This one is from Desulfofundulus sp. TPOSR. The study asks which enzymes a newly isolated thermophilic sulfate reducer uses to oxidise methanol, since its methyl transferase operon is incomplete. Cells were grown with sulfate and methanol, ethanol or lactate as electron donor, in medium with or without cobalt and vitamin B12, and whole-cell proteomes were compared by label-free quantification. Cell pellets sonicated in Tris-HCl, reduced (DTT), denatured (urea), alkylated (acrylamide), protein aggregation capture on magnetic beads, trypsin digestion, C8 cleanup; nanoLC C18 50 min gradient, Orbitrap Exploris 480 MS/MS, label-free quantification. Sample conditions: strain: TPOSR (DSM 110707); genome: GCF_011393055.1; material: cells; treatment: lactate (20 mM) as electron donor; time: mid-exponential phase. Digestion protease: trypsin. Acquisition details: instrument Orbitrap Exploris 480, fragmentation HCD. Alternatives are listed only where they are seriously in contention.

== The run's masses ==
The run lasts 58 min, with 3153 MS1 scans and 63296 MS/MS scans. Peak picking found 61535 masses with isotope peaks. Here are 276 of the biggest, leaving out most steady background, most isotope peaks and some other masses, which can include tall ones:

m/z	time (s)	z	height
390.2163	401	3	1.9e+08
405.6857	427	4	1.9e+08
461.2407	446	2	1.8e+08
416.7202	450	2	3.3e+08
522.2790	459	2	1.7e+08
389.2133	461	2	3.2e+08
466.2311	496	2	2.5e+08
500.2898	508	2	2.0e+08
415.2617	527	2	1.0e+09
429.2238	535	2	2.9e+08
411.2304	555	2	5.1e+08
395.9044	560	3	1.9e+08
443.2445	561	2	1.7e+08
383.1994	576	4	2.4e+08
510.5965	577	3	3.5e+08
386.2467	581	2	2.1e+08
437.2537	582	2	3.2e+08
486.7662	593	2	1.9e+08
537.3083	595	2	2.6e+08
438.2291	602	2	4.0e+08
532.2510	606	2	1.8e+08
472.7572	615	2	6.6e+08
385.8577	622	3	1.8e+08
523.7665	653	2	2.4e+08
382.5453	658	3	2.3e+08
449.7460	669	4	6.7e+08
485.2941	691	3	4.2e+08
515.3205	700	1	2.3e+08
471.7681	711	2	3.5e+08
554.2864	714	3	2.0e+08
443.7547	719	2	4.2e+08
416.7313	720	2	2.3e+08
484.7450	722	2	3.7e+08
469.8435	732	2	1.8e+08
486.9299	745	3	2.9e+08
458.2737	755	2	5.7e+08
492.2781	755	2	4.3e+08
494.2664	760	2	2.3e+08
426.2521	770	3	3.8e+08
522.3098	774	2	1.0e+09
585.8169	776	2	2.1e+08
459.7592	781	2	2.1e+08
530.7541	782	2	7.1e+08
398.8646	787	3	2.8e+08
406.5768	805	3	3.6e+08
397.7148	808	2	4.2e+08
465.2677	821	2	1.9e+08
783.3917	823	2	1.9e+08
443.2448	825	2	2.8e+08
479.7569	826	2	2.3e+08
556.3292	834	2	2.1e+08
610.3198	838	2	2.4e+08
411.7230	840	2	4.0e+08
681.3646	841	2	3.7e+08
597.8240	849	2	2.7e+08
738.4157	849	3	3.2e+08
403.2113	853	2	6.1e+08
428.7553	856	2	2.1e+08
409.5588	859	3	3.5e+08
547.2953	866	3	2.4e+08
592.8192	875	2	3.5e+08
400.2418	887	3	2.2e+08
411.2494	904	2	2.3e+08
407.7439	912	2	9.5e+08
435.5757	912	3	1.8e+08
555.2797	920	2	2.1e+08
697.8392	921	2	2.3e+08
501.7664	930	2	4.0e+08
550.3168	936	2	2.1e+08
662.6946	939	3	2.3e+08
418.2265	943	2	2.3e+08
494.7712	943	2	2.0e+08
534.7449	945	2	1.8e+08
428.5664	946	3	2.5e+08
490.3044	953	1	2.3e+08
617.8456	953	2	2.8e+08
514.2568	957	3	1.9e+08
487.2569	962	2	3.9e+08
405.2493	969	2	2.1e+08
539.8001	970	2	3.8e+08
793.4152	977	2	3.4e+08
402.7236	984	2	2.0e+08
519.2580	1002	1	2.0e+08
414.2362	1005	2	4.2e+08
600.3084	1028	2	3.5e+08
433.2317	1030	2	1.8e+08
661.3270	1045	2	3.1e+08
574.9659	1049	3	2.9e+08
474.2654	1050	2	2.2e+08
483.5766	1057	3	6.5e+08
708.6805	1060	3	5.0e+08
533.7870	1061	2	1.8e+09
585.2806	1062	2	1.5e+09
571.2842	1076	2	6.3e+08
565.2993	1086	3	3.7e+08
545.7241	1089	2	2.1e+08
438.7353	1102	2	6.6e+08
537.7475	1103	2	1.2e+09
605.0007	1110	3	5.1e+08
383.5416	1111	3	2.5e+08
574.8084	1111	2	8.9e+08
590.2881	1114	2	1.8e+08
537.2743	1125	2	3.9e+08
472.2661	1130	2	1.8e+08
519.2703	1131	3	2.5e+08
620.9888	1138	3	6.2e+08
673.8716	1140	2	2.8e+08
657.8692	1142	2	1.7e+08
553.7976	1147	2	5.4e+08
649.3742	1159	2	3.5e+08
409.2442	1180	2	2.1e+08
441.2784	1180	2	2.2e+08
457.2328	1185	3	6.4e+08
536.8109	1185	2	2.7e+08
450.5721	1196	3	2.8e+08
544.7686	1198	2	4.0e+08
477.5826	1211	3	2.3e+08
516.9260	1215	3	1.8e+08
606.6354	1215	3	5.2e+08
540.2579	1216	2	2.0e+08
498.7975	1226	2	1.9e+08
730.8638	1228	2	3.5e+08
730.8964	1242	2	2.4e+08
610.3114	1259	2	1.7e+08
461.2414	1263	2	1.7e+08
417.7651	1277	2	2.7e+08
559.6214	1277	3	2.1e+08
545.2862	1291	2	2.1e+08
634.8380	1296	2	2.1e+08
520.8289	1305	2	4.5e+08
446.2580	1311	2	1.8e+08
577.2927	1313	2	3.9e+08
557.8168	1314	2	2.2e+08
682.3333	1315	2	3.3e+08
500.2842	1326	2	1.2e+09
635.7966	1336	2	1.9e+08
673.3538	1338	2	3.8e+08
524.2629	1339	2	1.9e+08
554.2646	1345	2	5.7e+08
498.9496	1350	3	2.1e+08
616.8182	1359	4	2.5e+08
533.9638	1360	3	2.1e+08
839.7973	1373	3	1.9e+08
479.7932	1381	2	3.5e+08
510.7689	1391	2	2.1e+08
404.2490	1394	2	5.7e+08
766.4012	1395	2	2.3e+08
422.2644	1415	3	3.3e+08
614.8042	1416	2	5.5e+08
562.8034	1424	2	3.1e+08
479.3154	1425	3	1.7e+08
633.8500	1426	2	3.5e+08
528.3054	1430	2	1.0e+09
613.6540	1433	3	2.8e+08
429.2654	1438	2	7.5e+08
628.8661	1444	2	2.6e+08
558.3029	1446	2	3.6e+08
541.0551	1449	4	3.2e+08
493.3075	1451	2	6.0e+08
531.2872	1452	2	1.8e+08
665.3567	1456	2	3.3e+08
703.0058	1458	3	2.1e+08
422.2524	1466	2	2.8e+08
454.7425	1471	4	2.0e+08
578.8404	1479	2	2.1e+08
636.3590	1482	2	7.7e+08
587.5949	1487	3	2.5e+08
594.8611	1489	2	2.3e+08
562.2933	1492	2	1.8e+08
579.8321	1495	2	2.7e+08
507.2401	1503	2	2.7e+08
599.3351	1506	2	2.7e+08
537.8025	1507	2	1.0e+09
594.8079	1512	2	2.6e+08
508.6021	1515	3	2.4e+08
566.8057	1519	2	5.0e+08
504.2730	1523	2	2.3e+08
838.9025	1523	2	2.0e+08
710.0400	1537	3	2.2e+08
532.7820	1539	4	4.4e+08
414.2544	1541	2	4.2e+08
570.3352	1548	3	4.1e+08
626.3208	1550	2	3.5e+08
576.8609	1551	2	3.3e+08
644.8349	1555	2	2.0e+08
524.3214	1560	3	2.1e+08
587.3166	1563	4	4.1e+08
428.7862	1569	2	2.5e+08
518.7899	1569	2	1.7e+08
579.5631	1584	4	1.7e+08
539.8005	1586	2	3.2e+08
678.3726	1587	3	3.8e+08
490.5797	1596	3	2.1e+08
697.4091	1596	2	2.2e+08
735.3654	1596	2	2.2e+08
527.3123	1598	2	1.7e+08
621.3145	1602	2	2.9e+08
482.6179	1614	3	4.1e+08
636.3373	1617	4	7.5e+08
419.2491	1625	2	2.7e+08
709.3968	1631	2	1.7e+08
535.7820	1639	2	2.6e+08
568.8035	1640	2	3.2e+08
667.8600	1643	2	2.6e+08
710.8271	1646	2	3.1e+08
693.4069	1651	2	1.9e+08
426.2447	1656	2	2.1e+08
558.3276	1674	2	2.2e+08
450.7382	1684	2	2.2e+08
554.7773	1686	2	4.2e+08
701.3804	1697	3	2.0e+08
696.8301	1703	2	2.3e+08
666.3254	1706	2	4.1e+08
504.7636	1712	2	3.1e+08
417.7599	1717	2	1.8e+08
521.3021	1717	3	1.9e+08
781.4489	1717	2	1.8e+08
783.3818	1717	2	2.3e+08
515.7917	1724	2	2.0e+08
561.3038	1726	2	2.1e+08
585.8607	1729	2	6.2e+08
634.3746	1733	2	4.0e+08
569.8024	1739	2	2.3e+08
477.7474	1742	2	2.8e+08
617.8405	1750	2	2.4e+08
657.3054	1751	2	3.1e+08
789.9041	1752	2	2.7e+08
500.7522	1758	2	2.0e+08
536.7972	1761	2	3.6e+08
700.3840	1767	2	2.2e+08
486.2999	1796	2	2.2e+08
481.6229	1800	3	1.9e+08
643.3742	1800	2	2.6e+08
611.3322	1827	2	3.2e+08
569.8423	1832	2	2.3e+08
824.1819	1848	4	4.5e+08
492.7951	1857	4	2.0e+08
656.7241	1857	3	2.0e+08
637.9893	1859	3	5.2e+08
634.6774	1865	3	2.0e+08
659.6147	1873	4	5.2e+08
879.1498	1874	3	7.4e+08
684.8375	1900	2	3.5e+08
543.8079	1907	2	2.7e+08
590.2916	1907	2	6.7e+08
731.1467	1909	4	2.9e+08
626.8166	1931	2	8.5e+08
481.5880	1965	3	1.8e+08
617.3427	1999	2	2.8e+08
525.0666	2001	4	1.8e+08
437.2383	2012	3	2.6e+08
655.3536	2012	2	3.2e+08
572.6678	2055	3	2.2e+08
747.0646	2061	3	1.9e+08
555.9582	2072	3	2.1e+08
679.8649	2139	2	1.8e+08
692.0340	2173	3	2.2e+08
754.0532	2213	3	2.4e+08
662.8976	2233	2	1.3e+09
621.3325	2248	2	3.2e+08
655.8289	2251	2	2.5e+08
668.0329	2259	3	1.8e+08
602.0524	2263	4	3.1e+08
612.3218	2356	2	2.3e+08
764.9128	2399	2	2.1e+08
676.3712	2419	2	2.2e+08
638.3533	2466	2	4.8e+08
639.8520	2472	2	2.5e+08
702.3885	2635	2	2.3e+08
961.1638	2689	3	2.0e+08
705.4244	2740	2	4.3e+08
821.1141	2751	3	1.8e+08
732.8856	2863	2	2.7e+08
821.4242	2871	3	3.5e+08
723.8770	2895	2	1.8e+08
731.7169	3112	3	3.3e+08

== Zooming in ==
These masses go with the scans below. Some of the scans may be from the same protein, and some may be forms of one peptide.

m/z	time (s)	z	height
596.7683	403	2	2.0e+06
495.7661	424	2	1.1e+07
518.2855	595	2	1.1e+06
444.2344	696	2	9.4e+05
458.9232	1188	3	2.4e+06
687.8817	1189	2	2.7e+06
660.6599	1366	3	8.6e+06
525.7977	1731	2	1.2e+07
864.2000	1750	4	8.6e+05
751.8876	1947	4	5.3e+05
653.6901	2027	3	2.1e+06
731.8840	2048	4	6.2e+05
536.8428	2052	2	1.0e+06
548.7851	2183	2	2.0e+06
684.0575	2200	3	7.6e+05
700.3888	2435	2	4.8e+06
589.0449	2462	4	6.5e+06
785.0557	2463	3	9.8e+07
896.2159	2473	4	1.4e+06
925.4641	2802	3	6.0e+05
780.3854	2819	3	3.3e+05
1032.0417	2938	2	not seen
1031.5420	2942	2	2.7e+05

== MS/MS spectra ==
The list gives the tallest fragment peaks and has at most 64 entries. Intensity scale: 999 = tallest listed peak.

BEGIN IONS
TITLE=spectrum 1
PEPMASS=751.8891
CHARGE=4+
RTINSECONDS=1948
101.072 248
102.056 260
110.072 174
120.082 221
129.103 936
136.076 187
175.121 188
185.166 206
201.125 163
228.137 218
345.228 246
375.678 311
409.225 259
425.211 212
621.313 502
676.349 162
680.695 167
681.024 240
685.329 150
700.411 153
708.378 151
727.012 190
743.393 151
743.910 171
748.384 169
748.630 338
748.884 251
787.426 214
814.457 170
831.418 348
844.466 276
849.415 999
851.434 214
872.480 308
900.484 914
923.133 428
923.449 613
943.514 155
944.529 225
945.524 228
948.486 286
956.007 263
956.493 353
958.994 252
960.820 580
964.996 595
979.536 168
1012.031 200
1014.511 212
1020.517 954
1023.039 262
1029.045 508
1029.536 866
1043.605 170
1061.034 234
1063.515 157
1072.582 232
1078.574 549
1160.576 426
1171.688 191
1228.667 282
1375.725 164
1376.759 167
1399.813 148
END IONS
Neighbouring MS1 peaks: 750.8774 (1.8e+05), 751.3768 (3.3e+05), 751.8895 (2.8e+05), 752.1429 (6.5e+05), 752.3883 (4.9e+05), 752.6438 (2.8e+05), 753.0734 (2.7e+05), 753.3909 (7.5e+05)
What each peak is: 101.072 is imm Q; 102.056 is imm E; 110.072 is imm H; 129.103 is y1-H2O+; 375.678 is b7++; 409.225 is b4+; 425.211 is b8++; 621.313 is b6+; 700.411 is y12++; 814.457 is y14++; 831.418 is y7+; 849.415 is b8+; 900.484 is y16++; 944.529 is y8+; 948.486 is b9+; 956.007 is y17-H2O++; 956.493 is y26+++; 964.996 is y17++; 1020.517 is y18-NH3++; 1029.045 is y18++; 1043.605 is y9+; 1078.574 is y19++; 1171.688 is y10+; 1375.725 is y25-H2O++; 1399.813 is y12+
Matches: {"HVATPDEVVQEGDEVEVKVLNVDRAEK": "high, 90%"}
From: 4-hydroxy-3-methylbut-2-enyl diphosphate reductase (ispH, A0A1M6HHQ0, Desulfofundulus thermosubterraneus)

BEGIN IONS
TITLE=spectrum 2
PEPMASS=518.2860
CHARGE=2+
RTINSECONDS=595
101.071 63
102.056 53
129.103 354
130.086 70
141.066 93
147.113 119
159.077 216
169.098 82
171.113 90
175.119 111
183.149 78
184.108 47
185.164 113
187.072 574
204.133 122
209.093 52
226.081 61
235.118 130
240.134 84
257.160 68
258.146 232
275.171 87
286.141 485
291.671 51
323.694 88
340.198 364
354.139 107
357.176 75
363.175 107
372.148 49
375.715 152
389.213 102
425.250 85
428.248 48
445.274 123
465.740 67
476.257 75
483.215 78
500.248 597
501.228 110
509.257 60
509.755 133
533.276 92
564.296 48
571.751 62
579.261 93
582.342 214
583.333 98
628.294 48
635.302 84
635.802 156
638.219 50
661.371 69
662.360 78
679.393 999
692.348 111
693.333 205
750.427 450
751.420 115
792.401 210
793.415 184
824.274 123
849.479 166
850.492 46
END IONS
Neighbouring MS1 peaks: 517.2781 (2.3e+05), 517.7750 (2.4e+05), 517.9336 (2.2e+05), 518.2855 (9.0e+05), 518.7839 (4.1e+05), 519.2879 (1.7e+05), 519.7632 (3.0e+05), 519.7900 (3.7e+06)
What each peak is: 101.071 is imm Q; 102.056 is imm E; 129.103 is y1-H2O+; 130.086 is y1-NH3+; 147.113 is y1+; 159.077 is a2+; 169.098 is int. AP; 171.113 is int. VA; 187.072 is b2+; 204.133 is y2+; 235.118 is int. PH; 258.146 is a3+; 286.141 is b3+; 291.671 is y5++; 340.198 is y6++; 357.176 is b4+; 363.175 is int. PHQ; 375.715 is y7++; 425.250 is y8++; 428.248 is y4-NH3+; 445.274 is y4+; 582.342 is y5+; 662.360 is y6-NH3+; 679.393 is y6+; 750.427 is y7+; 849.479 is y8+
Matches: {"GEVAPHQLGK": "very high, 99%"}
From: Glutamate synthase (NADPH) GltB3 subunit (SAMN02745219_02640, A0A1M6JL54, Desulfofundulus thermosubterraneus)

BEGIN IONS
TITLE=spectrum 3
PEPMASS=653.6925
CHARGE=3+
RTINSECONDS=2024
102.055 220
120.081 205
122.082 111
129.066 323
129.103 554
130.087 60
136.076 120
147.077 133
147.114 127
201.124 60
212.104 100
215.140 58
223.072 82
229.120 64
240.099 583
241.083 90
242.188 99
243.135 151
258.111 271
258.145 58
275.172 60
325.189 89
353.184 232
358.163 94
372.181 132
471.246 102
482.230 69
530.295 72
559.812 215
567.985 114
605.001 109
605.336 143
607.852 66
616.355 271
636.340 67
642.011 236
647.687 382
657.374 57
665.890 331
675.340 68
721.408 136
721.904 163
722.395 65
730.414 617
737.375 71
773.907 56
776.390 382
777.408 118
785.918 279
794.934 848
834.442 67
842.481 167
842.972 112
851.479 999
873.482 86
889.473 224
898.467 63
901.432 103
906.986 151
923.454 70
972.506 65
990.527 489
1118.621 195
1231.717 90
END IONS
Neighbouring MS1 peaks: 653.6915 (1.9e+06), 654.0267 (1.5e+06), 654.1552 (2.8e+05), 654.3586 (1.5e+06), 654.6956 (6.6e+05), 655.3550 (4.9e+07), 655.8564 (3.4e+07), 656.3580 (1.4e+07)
What each peak is: 102.055 is a1+; 129.103 is y1-H2O+; 130.087 is y1-NH3+; 147.114 is y1+; 201.124 is int. EV-CO; 215.140 is int. TL; 229.120 is int. EV; 240.099 is b2-H2O+; 241.083 is b2-NH3+; 242.188 is int. LK; 243.135 is int. LE; 258.111 is b2+; 258.145 is y2-NH3+; 275.172 is y2+; 353.184 is b3-H2O+; 358.163 is int. EEV; 372.181 is int. LEE; 471.246 is int. LEEV; 482.230 is b4-H2O+; 530.295 is y13+++; 559.812 is y9++; 567.985 is y14+++; 607.852 is y10-NH3++; 616.355 is y10++; 647.687 is parent-H2O+++; 657.374 is y11-NH3++; 665.890 is y11++; 675.340 is y5+; 721.408 is y12-H2O++; 721.904 is y12-NH3++; 730.414 is y12++; 776.390 is y6+; 785.918 is y13-H2O++; 794.934 is y13++; 834.442 is b14-NH3++; 842.481 is y14-H2O++; 842.972 is y14-NH3++; 851.479 is y14++; 889.473 is y7+; 898.467 is b15-NH3++; 906.986 is b15++; 972.506 is y8-H2O+; 990.527 is y8+; 1118.621 is y9+; 1231.717 is y10+
Matches: {"EQLEEVLKTLTDREQK": "high, 90%"}
From: RNA polymerase sigma factor SigA (sigA, A0A1M6A647, Desulfofundulus thermosubterraneus)

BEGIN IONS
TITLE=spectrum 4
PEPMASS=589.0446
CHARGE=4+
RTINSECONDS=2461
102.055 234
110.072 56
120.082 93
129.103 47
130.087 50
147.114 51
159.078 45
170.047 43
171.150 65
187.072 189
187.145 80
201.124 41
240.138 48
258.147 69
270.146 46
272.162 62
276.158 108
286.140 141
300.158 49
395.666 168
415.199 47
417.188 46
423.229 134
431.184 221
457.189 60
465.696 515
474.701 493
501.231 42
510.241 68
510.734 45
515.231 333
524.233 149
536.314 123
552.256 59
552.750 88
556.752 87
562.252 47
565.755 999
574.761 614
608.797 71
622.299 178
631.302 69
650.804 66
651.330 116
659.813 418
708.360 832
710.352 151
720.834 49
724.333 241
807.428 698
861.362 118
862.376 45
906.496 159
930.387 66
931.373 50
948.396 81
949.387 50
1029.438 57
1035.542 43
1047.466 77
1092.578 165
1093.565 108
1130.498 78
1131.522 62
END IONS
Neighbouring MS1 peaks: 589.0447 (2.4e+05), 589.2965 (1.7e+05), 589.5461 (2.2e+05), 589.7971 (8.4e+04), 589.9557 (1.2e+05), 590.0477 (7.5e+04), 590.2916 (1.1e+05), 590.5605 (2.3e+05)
What each peak is: no ion series assigned
Matches: no confident match

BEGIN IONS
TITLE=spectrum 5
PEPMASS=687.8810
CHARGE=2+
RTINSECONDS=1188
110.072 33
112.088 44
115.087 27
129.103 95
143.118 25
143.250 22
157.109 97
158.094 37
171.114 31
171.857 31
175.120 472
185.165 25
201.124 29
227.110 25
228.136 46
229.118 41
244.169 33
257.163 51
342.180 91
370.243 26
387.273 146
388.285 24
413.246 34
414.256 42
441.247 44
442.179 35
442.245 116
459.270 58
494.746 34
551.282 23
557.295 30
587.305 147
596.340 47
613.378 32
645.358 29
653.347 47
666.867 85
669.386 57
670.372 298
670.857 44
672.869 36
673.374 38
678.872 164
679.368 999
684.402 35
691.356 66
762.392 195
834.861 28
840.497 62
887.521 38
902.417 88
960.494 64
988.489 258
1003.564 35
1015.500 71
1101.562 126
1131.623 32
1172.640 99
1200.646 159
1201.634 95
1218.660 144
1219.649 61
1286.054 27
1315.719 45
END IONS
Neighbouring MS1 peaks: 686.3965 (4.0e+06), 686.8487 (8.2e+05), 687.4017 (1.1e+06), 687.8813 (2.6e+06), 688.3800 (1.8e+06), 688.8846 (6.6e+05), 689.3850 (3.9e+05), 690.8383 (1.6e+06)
What each peak is: 112.088 is imm R-NH3; 143.118 is int. VA-CO; 157.109 is y1-H2O+; 158.094 is y1-NH3+; 171.114 is int. VA; 175.120 is y1+; 228.136 is int. GVA; 257.163 is y2-NH3+; 370.243 is y3-NH3+; 387.273 is y3+; 494.746 is b9++; 551.282 is b10++; 596.340 is y5-NH3+; 613.378 is y5+; 678.872 is parent-H2O++; 679.368 is parent-NH3++; 684.402 is y6+; 691.356 is b6+; 762.392 is b7+; 840.497 is y8+; 960.494 is a9+; 988.489 is b9+; 1003.564 is y9+; 1101.562 is b10+; 1131.623 is y10+; 1172.640 is a11+; 1200.646 is b11+; 1201.634 is y11-NH3+; 1218.660 is y11+
Matches: {"RSQYGVAPELVR": "very high, 99%"}
From: LarA-like N-terminal domain-containing protein (SAMN02745219_01411, A0A1M6F9H2, Desulfofundulus thermosubterraneus)

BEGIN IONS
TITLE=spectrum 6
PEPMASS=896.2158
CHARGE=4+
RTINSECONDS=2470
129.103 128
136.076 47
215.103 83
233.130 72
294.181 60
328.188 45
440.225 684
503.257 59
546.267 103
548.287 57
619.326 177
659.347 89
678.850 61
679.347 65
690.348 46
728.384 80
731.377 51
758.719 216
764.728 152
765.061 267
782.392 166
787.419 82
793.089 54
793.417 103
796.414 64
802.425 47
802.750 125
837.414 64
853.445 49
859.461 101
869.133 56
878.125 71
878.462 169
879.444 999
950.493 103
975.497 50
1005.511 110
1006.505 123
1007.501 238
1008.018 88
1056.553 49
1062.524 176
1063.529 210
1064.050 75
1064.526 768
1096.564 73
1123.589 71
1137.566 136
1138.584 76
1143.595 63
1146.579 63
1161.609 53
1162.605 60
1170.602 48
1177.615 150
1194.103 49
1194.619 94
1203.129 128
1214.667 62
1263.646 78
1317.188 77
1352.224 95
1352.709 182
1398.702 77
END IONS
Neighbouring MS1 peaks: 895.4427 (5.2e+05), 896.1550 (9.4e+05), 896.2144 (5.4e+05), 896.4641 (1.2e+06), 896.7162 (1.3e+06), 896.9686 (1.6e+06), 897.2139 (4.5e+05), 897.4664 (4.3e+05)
What each peak is: 136.076 is imm Y; 215.103 is b2+; 328.188 is b3+; 440.225 is y7++; 546.267 is b5+; 548.287 is y4+; 619.326 is y5+; 659.347 is b6+; 678.850 is b13++; 679.347 is b13++ M+1; 728.384 is b14++; 764.728 is b22+++; 765.061 is b22+++ M+1; 782.392 is y6+; 802.425 is b23+++; 878.125 is b26+++; 878.462 is b26+++ M+1; 879.444 is y7+; 950.493 is y8+; 1007.501 is y9+; 1056.553 is b10+; 1064.050 is y20++; 1064.526 is y10+; 1137.566 is b22-H2O++; 1143.595 is b11+; 1146.579 is b22++; 1161.609 is y33+++; 1170.602 is y22++; 1177.615 is y11+; 1194.103 is b23-H2O++; 1194.619 is b23-NH3++; 1203.129 is b23++; 1263.646 is y24++; 1352.224 is b27++
Matches: {"VDLSMIKPGDSVNVLGSHHGFTLLGGAPYAEMLR": "very high, 99%"}
From: LarA-like N-terminal domain-containing protein (SAMN02745219_01411, A0A1M6F9H2, Desulfofundulus thermosubterraneus)

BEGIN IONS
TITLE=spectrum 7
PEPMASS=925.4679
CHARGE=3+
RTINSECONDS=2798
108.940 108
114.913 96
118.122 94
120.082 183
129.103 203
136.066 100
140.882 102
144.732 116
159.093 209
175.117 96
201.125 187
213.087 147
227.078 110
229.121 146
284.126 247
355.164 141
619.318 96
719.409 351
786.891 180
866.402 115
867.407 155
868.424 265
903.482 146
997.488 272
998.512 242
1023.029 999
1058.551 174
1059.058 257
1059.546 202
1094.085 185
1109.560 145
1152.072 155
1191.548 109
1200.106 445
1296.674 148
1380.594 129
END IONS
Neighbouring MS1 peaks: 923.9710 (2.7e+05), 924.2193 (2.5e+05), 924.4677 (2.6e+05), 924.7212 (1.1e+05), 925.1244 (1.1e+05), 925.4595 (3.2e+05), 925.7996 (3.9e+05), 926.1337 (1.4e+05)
What each peak is: 120.082 is imm F; 175.117 is y1+; 201.125 is a2+; 213.087 is int. PD; 229.121 is b2+; 284.126 is int. PDA; 355.164 is int. PDAA; 786.891 is y14++; 868.424 is y15++; 1023.029 is y18++; 1058.551 is y19++; 1059.058 is y19++ M+1; 1094.085 is y20++; 1200.106 is y22++
Matches: {"DLFPDAAPVIYPGENGLEMIREATR": "high, 90%"}
From: LarA-like N-terminal domain-containing protein (SAMN02745219_01411, A0A1M6F9H2, Desulfofundulus thermosubterraneus)

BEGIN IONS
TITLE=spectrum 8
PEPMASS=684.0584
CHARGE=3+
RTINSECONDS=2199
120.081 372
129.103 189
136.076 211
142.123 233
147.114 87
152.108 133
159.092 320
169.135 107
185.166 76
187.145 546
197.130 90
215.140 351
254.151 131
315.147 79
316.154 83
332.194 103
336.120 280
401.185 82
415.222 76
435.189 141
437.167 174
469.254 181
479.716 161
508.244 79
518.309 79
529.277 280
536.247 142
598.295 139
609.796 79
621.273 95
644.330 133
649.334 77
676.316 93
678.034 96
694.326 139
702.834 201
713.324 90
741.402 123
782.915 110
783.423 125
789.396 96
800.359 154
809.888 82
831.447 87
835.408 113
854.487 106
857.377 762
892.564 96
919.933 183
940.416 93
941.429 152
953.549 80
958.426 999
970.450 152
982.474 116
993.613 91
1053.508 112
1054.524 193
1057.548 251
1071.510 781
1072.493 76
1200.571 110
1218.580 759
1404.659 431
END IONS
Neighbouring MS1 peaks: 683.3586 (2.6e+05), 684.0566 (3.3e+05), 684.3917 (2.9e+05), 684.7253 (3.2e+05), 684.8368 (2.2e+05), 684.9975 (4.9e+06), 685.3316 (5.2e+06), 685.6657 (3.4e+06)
What each peak is: 129.103 is y1-H2O+; 147.114 is y1+; 215.140 is a2+; 529.277 is y9++; 741.402 is y13++; 831.447 is y7+; 892.564 is b8+; 993.613 is b9+; 1057.548 is y9+
Matches: {"EIGRIPLLTPEEEIELAK": "high, 90%"}
From: RNA polymerase sigma factor SigA (sigA, A0A1M6A647, Desulfofundulus thermosubterraneus)

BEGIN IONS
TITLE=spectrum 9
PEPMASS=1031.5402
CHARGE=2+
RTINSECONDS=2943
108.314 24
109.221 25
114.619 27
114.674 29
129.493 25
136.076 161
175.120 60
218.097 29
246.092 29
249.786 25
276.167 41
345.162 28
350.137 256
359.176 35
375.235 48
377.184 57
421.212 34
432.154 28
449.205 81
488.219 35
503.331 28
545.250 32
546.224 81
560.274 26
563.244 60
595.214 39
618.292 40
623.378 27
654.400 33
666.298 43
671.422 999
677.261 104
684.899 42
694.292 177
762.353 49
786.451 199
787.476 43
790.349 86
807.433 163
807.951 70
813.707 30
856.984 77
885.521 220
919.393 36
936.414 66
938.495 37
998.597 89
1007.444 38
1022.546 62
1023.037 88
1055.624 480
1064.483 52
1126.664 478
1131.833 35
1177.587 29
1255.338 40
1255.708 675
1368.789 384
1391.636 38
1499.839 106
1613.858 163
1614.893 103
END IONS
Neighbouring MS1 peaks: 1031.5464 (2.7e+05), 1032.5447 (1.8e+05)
What each peak is: 175.120 is y1+; 654.400 is y5-H2O+; 684.899 is y11++; 786.451 is y6+; 1126.664 is y9+; 1255.708 is y10+; 1368.789 is y11+
Matches: {"TSQM[+15.9949]TELENLINDLIRR": "very low, 20%", "TSQM[+15.9949]TELENLIDNLIRR": "very low, 15%", "something unlisted": "moderate, 65%"}
The peaks leave doubt about the order of one residue pair.
From: Small GTP-binding protein domain-containing protein (SAMN02745219_00067, A0A1M6A9Q4, Desulfofundulus thermosubterraneus), if the peptide is right

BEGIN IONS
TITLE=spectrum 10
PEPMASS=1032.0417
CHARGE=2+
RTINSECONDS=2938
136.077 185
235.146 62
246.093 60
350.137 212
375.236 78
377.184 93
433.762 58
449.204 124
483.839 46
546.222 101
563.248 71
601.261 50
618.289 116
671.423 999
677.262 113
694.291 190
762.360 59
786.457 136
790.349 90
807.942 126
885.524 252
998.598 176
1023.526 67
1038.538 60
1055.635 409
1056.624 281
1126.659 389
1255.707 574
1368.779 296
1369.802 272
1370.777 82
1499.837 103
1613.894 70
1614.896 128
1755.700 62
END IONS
What each peak is: 786.457 is y6+; 1126.659 is y9+; 1255.707 is y10+; 1368.779 is y11+
Matches: {"TSQM[+15.9949]TELENLINDLIRR isolated at M+1": "moderate, 65%", "something unlisted": "very low, 35%"}
From: Small GTP-binding protein domain-containing protein (SAMN02745219_00067, A0A1M6A9Q4, Desulfofundulus thermosubterraneus), if the peptide is right

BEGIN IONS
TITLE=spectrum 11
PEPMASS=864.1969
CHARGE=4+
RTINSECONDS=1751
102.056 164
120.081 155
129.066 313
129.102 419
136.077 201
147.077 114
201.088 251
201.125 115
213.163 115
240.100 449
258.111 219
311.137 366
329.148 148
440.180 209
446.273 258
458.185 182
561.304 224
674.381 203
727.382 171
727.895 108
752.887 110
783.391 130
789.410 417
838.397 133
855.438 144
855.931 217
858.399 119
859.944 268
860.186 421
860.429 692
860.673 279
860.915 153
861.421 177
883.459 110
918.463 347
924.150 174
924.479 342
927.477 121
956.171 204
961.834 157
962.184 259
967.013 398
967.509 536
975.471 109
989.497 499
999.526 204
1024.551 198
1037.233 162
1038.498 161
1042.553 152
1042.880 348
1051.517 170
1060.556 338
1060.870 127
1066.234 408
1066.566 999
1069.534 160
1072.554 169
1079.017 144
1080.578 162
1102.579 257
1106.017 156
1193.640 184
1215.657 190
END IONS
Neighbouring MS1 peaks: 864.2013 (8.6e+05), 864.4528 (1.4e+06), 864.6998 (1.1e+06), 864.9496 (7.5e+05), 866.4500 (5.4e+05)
What each peak is: 102.056 is a1+; 136.077 is imm Y; 201.088 is int. AE; 201.125 is int. LS; 240.100 is b2-H2O+; 258.111 is b2+; 311.137 is b3-H2O+; 329.148 is b3+; 440.180 is b4-H2O+; 446.273 is y4+; 458.185 is b4+; 561.304 is y5+; 674.381 is y6+; 727.382 is y13++; 752.887 is b13-NH3++; 789.410 is y7+; 859.944 is parent-NH3++++; 918.463 is y8+; 924.150 is y24+++; 924.479 is y24+++ M+1; 927.477 is b24+++; 961.834 is y25+++; 967.013 is y17++; 967.509 is y17++ M+1; 989.497 is y9+; 999.526 is y26+++; 1042.553 is y27+++; 1042.880 is y27+++ M+1; 1051.517 is b9-H2O+; 1060.870 is b28+++; 1066.234 is y28+++; 1066.566 is y28+++ M+1; 1069.534 is b9+; 1080.578 is y19++; 1102.579 is y10+; 1215.657 is y11+
Matches: {"EQAELLNRDPQNLSYTKHTLLAEDLDTAVR": "very high, 99%"}
From: LarA-like N-terminal domain-containing protein (SAMN02745219_01411, A0A1M6F9H2, Desulfofundulus thermosubterraneus)

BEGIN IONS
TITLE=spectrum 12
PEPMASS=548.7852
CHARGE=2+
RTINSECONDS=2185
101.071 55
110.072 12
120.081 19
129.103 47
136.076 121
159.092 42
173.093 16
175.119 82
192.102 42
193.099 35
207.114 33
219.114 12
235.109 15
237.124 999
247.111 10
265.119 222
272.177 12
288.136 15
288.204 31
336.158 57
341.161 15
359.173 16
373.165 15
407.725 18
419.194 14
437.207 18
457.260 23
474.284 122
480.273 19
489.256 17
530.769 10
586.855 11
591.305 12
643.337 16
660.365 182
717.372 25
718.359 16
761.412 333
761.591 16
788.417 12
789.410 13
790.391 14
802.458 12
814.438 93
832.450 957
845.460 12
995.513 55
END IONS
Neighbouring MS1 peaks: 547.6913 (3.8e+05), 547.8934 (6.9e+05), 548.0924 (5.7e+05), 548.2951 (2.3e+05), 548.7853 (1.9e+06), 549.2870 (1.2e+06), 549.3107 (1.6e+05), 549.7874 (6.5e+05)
What each peak is: 136.076 is imm Y; 159.092 is imm W; 173.093 is int. AT; 175.119 is y1+; 207.114 is int. YA-CO; 235.109 is int. YA; 237.124 is a2+; 247.111 is b2-H2O+; 265.119 is b2+; 288.136 is int. TW; 288.204 is y2+; 336.158 is b3+; 341.161 is int. ATW-H2O; 359.173 is int. ATW; 373.165 is int. WW; 407.725 is y6-H2O++; 419.194 is b4-H2O+; 437.207 is b4+; 457.260 is y3-NH3+; 474.284 is y3+; 489.256 is y7-H2O++; 643.337 is y4-NH3+; 660.365 is y4+; 761.412 is y5+; 814.438 is y6-H2O+; 832.450 is y6+; 995.513 is y7+
Matches: {"TYATWWIR": "very high, 99%"}
From: RNA polymerase sigma factor SigA (sigA, A0A1M6A647, Desulfofundulus thermosubterraneus)

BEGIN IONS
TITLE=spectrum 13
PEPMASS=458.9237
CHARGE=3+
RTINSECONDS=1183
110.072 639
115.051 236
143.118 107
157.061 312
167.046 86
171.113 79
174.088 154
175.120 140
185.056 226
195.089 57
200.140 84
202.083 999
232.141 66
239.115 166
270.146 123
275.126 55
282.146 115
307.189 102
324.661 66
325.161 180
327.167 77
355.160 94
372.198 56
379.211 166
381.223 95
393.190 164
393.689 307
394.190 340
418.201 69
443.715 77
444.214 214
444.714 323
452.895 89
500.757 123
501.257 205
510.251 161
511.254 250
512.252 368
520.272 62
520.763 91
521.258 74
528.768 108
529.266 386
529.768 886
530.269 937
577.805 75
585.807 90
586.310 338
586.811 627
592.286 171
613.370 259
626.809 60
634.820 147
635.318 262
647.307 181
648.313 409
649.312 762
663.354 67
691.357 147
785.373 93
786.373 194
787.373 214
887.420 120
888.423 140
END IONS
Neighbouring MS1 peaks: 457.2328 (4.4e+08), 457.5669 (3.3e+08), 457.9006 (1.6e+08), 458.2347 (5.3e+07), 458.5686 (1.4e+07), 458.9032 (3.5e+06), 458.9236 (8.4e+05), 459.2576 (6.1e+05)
Same neutral mass as scan 5, at another charge and at about the same time. The peaks in common include that scan's b6+, y1+ and y5+.
What each peak is: 175.120 is y1+; 307.189 is y5++; 372.198 is b3+; 592.286 is b5+; 613.370 is y5+; 691.357 is b6+
Matches: {"RSQYGVAPELVR": "high, 90%"}
From: LarA-like N-terminal domain-containing protein (SAMN02745219_01411, A0A1M6F9H2, Desulfofundulus thermosubterraneus)

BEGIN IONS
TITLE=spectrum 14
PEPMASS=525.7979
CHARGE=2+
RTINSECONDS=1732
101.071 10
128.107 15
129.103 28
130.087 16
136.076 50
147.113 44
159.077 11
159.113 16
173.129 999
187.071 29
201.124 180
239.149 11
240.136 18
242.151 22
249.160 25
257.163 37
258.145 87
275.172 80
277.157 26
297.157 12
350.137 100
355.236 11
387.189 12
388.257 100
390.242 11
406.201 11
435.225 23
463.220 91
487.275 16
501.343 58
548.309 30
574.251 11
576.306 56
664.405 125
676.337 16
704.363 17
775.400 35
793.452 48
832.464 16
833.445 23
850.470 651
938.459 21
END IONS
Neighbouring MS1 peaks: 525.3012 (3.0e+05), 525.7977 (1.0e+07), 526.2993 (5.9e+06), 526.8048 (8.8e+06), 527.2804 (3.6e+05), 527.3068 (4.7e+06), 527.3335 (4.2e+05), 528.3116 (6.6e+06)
What each peak is: 101.071 is imm Q; 129.103 is y1-H2O+; 130.087 is y1-NH3+; 136.076 is imm Y; 147.113 is y1+; 159.077 is int. GE-CO; 173.129 is a2+; 187.071 is int. GE; 201.124 is b2+; 240.136 is b3-H2O+; 242.151 is int. LQ; 249.160 is int. YL-CO; 257.163 is y2-H2O+; 258.145 is b3+; 275.172 is y2+; 277.157 is int. YL; 350.137 is int. GEY; 355.236 is int. LLQ; 387.189 is b4+; 388.257 is y3+; 390.242 is int. YLL; 406.201 is int. EYL; 463.220 is int. LGEY; 501.343 is y4+; 664.405 is y5+; 793.452 is y6+; 832.464 is y7-H2O+; 833.445 is y7-NH3+; 850.470 is y7+
Matches: {"SLGEYLLQK": "very high, 99%"}
From: LarA-like N-terminal domain-containing protein (SAMN02745219_01411, A0A1M6F9H2, Desulfofundulus thermosubterraneus)

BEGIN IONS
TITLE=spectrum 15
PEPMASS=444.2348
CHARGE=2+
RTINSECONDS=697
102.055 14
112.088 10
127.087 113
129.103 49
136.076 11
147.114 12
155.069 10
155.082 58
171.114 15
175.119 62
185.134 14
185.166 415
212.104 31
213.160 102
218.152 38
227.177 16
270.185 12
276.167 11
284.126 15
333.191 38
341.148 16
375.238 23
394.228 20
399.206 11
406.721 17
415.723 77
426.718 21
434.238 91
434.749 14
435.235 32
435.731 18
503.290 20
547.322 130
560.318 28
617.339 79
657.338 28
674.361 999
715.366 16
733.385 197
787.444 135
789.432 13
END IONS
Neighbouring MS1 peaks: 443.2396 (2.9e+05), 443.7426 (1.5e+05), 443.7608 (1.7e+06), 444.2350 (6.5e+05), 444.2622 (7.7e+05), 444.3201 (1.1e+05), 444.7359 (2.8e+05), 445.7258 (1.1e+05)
What each peak is: 102.055 is imm E; 112.088 is imm R-NH3; 127.087 is a2+; 155.082 is b2+; 175.119 is y1+; 212.104 is b3+; 276.167 is y2+; 284.126 is int. PGE; 333.191 is y3+; 341.148 is b4+; 406.721 is y8-H2O++; 415.723 is y8++; 434.238 is y4+; 435.235 is parent-H2O++; 547.322 is y5+; 715.366 is y7-H2O+; 733.385 is y7+
Matches: {"GPGELTGTR": "very high, 99%"}
From: ATP-dependent DNA helicase RecG (SAMN02745219_02875, A0A1M6KG89, Desulfofundulus thermosubterraneus)

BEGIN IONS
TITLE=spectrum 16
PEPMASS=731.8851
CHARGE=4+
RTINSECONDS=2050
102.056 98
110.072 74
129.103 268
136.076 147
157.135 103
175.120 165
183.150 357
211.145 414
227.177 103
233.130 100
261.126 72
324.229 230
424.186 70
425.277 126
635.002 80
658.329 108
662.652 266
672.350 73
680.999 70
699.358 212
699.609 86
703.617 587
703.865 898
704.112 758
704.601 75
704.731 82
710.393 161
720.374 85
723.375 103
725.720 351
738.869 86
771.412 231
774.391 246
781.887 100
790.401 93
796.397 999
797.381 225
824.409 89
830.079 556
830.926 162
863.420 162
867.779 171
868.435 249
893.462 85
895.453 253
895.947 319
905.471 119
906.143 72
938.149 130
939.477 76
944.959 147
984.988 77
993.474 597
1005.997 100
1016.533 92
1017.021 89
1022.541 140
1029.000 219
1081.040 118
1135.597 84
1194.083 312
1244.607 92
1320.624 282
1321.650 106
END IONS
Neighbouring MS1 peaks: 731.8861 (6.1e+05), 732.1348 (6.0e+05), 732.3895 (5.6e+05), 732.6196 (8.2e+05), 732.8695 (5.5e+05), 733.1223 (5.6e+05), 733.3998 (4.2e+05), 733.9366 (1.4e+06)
What each peak is: 102.056 is imm E; 175.120 is y1+; 183.150 is a2+; 211.145 is b2+; 324.229 is b3+; 425.277 is int. PLLT; 635.002 is y16+++; 703.617 is y24++++; 703.865 is y24++++ M+1; 704.112 is y24++++ M+2; 738.869 is y12++; 774.391 is y13++; 796.397 is y20+++; 830.079 is y21+++; 830.926 is y14++; 867.779 is y22+++; 895.453 is y15++; 905.471 is y23+++; 1016.533 is y17++; 1022.541 is b9+; 1081.040 is y18++; 1194.083 is y20++; 1244.607 is y21++
Matches: {"IPLLTPEEEIELAKRMEQGDEEAKR": "high, 90%"}
From: RNA polymerase sigma factor SigA (sigA, A0A1M6A647, Desulfofundulus thermosubterraneus)
Probably co-isolated: VGVDGVMLVAPYYNKPSQDGLYEHFK (4+), giving 658.329 is b7+; 771.412 is b8+; 893.462 is y7+; 1320.624 is y11+

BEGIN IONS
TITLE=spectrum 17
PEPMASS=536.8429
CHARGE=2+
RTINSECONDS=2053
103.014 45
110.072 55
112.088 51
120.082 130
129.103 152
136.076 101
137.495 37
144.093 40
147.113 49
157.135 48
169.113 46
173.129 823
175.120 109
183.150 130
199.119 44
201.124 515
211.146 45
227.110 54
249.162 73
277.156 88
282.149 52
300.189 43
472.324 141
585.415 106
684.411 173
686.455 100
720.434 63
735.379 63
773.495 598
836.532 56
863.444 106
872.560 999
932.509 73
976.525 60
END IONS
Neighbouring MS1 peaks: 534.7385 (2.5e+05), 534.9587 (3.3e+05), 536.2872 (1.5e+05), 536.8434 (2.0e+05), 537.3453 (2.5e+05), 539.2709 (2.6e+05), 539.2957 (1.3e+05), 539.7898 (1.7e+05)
What each peak is: 112.088 is imm R-NH3; 173.129 is a2+; 175.120 is y1+; 201.124 is b2+; 300.189 is b3+; 472.324 is y4+; 585.415 is y5+; 686.455 is y6+; 773.495 is y7+; 872.560 is y8+
Matches: {"TVVSTLALLR": "very high, 99%"}
From: ATP-dependent DNA helicase RecG (SAMN02745219_02875, A0A1M6KG89, Desulfofundulus thermosubterraneus)

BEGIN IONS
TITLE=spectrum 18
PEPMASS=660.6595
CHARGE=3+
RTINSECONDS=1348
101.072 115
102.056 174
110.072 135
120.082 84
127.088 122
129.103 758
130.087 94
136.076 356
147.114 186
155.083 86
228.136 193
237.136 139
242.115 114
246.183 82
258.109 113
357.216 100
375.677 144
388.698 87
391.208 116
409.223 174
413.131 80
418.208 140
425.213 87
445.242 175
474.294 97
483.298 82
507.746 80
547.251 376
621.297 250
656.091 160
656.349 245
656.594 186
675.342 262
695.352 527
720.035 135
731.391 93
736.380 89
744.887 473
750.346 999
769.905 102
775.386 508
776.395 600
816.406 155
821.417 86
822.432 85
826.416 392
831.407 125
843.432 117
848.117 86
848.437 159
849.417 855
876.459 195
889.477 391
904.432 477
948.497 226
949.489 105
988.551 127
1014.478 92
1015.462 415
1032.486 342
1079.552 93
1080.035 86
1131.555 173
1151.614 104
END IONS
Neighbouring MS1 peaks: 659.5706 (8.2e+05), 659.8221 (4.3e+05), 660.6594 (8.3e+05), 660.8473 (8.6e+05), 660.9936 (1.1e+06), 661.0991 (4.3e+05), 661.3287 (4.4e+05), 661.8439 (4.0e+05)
Compared with scan 1, this peptide measures about 1024.57 Da lighter. Recurring here: scan 1's b4+, b7++, b8+ and b8++. Moved by the same mass: that scan's y10+ to 147.114 (y1+ here).
What each peak is: 101.072 is imm Q; 102.056 is imm E; 110.072 is imm H; 129.103 is y1-H2O+; 130.087 is y1-NH3+; 147.114 is y1+; 228.136 is int. VQ; 237.136 is b2+; 246.183 is y2+; 258.109 is int. QE; 357.216 is y3-H2O+; 375.677 is b7++; 391.208 is b4-H2O+; 409.223 is b4+; 425.213 is b8++; 474.294 is y4+; 507.746 is y9-H2O++; 621.297 is b6+; 750.346 is b7+; 775.386 is y7+; 821.417 is a8+; 831.407 is b8-H2O+; 849.417 is b8+; 904.432 is y8+; 1014.478 is y9-H2O+; 1015.462 is y9-NH3+; 1032.486 is y9+; 1131.555 is y10+
Matches: {"HVATPDEVVQEGDEVEVK": "very high, 99%"}
From: 4-hydroxy-3-methylbut-2-enyl diphosphate reductase (ispH, A0A1M6HHQ0, Desulfofundulus thermosubterraneus)

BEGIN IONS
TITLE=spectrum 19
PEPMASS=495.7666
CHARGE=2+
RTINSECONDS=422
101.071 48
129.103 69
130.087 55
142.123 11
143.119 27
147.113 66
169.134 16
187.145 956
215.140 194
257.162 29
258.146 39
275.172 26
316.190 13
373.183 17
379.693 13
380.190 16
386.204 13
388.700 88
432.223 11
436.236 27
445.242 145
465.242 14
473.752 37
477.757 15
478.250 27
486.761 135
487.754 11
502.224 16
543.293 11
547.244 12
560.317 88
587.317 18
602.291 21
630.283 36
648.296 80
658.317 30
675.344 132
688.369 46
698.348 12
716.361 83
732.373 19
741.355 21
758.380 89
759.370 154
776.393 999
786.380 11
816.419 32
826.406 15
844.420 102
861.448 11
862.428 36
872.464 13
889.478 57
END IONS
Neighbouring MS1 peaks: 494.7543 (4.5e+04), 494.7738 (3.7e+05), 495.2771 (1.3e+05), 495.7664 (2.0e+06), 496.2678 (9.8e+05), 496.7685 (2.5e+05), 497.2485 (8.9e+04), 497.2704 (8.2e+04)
Compared with scan 3, this peptide measures about 968.54 Da lighter. Recurring here: that scan's y1+, y2+, y5+, y6+ and y7+.
What each peak is: 101.071 is imm Q; 129.103 is y1-H2O+; 130.087 is y1-NH3+; 147.113 is y1+; 187.145 is a2+; 215.140 is b2+; 257.162 is y2-H2O+; 258.146 is y2-NH3+; 275.172 is y2+; 316.190 is b3+; 373.183 is int. TDR; 379.693 is y6-H2O++; 380.190 is y6-NH3++; 386.204 is y3-H2O+; 388.700 is y6++; 436.236 is y7-H2O++; 445.242 is y7++; 486.761 is parent-H2O++; 502.224 is int. TDRE; 543.293 is y4-NH3+; 560.317 is y4+; 587.317 is b5+; 658.317 is y5-NH3+; 675.344 is y5+; 688.369 is a6+; 698.348 is b6-H2O+; 716.361 is b6+; 758.380 is y6-H2O+; 759.370 is y6-NH3+; 776.393 is y6+; 816.419 is a7+; 826.406 is b7-H2O+; 844.420 is b7+; 889.478 is y7+
Matches: {"TLTDREQK": "very high, 99%"}
From: RNA polymerase sigma factor SigA (sigA, A0A1M6A647, Desulfofundulus thermosubterraneus)

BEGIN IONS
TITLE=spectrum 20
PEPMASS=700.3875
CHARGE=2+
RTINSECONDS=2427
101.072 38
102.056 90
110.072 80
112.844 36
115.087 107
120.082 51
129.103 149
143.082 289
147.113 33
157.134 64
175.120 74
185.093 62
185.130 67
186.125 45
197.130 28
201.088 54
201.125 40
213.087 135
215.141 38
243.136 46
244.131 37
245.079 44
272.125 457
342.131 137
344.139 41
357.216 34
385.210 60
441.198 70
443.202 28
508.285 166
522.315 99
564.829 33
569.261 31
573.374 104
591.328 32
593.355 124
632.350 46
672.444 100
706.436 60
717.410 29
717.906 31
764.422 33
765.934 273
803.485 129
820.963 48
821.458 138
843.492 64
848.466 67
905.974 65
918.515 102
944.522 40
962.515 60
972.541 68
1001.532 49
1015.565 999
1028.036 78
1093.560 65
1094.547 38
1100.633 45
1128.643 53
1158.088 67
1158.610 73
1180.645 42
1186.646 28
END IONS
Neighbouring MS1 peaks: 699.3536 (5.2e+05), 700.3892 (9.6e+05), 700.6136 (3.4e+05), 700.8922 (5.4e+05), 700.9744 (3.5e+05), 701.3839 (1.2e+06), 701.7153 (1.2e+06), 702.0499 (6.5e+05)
What each peak is: 102.056 is imm E; 115.087 is a2+; 143.082 is b2+; 175.120 is y1+; 185.093 is int. PD-CO; 201.088 is int. AE; 213.087 is int. PD; 215.141 is int. EL-CO; 243.136 is int. EL; 244.131 is a3+; 272.125 is b3+; 357.216 is a4+; 385.210 is b4+; 508.285 is y9++; 564.829 is y10++; 573.374 is y5+; 672.444 is y6+; 803.485 is y7+; 918.515 is y8+; 1015.565 is y9+; 1128.643 is y10+
Matches: {"AAELPDMVSVLVR": "very high, 99%"}
From: LarA-like N-terminal domain-containing protein (SAMN02745219_01411, A0A1M6F9H2, Desulfofundulus thermosubterraneus)

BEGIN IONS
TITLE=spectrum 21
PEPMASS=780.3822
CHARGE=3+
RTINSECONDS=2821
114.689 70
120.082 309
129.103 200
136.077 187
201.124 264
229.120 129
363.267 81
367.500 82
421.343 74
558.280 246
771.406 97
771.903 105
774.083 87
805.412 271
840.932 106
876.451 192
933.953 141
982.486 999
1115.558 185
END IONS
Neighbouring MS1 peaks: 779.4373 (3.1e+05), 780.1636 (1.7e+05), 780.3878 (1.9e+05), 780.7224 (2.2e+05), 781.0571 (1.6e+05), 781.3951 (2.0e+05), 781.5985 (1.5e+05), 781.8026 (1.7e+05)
What each peak is: no ion series assigned
Matches: no reliable match

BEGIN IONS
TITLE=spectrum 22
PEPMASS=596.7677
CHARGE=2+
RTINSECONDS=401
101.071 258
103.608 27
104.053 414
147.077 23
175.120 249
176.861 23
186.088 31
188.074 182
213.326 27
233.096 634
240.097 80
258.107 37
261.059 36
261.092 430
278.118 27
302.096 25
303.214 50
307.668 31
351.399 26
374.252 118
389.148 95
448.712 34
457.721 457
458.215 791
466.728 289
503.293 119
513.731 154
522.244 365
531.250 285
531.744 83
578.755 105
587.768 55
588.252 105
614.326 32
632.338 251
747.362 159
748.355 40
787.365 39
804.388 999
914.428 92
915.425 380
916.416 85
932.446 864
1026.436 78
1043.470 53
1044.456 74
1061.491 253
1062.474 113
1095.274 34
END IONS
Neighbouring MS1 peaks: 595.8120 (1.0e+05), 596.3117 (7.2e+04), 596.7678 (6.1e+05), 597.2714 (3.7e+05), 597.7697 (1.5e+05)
What each peak is: 101.071 is imm Q; 104.053 is imm M; 175.120 is y1+; 186.088 is int. QG; 233.096 is a2+; 240.097 is int. EQ-H2O; 258.107 is int. EQ; 261.092 is b2+; 303.214 is y2+; 307.668 is y5-H2O++; 374.252 is y3+; 389.148 is b3+; 457.721 is y8-H2O++; 458.215 is y8-NH3++; 466.728 is y8++; 503.293 is y4+; 522.244 is y9-H2O++; 531.250 is y9++; 587.768 is parent-H2O++; 588.252 is parent-NH3++; 614.326 is y5-H2O+; 632.338 is y5+; 747.362 is y6+; 787.365 is y7-NH3+; 804.388 is y7+; 914.428 is y8-H2O+; 915.425 is y8-NH3+; 932.446 is y8+; 1043.470 is y9-H2O+; 1044.456 is y9-NH3+; 1061.491 is y9+
Matches: {"MEQGDEEAKR": "very high, 99%"}
From: RNA polymerase sigma factor SigA (sigA, A0A1M6A647, Desulfofundulus thermosubterraneus)

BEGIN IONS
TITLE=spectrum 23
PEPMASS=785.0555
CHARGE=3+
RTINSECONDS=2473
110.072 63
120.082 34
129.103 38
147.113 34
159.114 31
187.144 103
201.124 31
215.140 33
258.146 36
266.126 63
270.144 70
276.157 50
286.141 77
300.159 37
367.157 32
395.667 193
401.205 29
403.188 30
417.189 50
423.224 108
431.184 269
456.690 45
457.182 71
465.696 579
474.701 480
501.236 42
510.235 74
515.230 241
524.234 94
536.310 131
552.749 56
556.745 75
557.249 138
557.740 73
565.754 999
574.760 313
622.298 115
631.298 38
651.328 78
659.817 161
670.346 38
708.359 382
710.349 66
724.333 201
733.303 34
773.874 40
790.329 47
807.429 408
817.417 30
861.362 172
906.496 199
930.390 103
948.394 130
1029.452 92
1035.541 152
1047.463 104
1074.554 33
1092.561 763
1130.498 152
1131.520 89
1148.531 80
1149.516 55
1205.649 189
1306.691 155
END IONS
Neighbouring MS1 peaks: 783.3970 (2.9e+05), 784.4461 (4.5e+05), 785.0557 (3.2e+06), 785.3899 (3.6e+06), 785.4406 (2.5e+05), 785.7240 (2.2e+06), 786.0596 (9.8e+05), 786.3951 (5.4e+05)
What each peak is: no ion series assigned
Matches: unassigned

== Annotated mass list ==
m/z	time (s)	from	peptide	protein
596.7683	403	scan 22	MEQGDEEAKR	sigA
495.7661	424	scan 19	TLTDREQK	sigA
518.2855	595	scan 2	GEVAPHQLGK	Glutamate synthase (NADPH) GltB3 subunit (A0A1M6JL54)
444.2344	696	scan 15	GPGELTGTR	ATP-dependent DNA helicase RecG (A0A1M6KG89)
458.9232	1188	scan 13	RSQYGVAPELVR	LarA-like N-terminal domain-containing protein (A0A1M6F9H2)
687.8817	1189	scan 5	RSQYGVAPELVR	LarA-like N-terminal domain-containing protein (A0A1M6F9H2)
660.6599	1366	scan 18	HVATPDEVVQEGDEVEVK	ispH
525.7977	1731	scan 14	SLGEYLLQK	LarA-like N-terminal domain-containing protein (A0A1M6F9H2)
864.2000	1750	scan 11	EQAELLNRDPQNLSYTKHTLLAEDLDTAVR	LarA-like N-terminal domain-containing protein (A0A1M6F9H2)
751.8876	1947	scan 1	HVATPDEVVQEGDEVEVKVLNVDRAEK	ispH
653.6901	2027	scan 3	EQLEEVLKTLTDREQK	sigA
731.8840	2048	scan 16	IPLLTPEEEIELAKRMEQGDEEAKR	sigA
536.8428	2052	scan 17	TVVSTLALLR	ATP-dependent DNA helicase RecG (A0A1M6KG89)
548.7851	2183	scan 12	TYATWWIR	sigA
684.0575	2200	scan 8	EIGRIPLLTPEEEIELAK	sigA
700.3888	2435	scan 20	AAELPDMVSVLVR	LarA-like N-terminal domain-containing protein (A0A1M6F9H2)
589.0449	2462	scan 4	unknown	-
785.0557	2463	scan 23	unknown	-
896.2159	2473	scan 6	VDLSMIKPGDSVNVLGSHHGFTLLGGAPYAEMLR	LarA-like N-terminal domain-containing protein (A0A1M6F9H2)
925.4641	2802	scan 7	DLFPDAAPVIYPGENGLEMIREATR	LarA-like N-terminal domain-containing protein (A0A1M6F9H2)
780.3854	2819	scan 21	unknown	-
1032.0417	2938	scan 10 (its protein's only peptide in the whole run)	TSQM[+15.9949]TELENLINDLIRR isolated at M+1 (uncertain)	Small GTP-binding protein domain-containing protein (A0A1M6A9Q4), if the peptide is right (rests on one peptide)
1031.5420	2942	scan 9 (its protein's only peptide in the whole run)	TSQM[+15.9949]TELENLINDLIRR (only a guess)	Small GTP-binding protein domain-containing protein (A0A1M6A9Q4), if the peptide is right (rests on one peptide)

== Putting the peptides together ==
- Scans 1 and 18: 2 peptides of 4-hydroxy-3-methylbut-2-enyl diphosphate reductase (ispH, A0A1M6HHQ0, Desulfofundulus thermosubterraneus). These scans cover residues 639-665 of its 709 residues.
- Scans 3, 8, 12, 16, 19 and 22: 6 peptides of RNA polymerase sigma factor SigA (sigA, A0A1M6A647, Desulfofundulus thermosubterraneus). These scans cover residues 100-128, 180-187 and 293-308 of its 363 residues.
- Scans 5, 6, 7, 11, 13, 14 and 20: 6 peptides of LarA-like N-terminal domain-containing protein (SAMN02745219_01411, A0A1M6F9H2, Desulfofundulus thermosubterraneus). These scans cover residues 13-24, 27-64, 70-103, 387-416 and 442-450 of its 480 residues.
- Scans 15 and 17: 2 peptides of ATP-dependent DNA helicase RecG (SAMN02745219_02875, A0A1M6KG89, Desulfofundulus thermosubterraneus). These scans cover residues 297-306 and 620-628 of its 690 residues.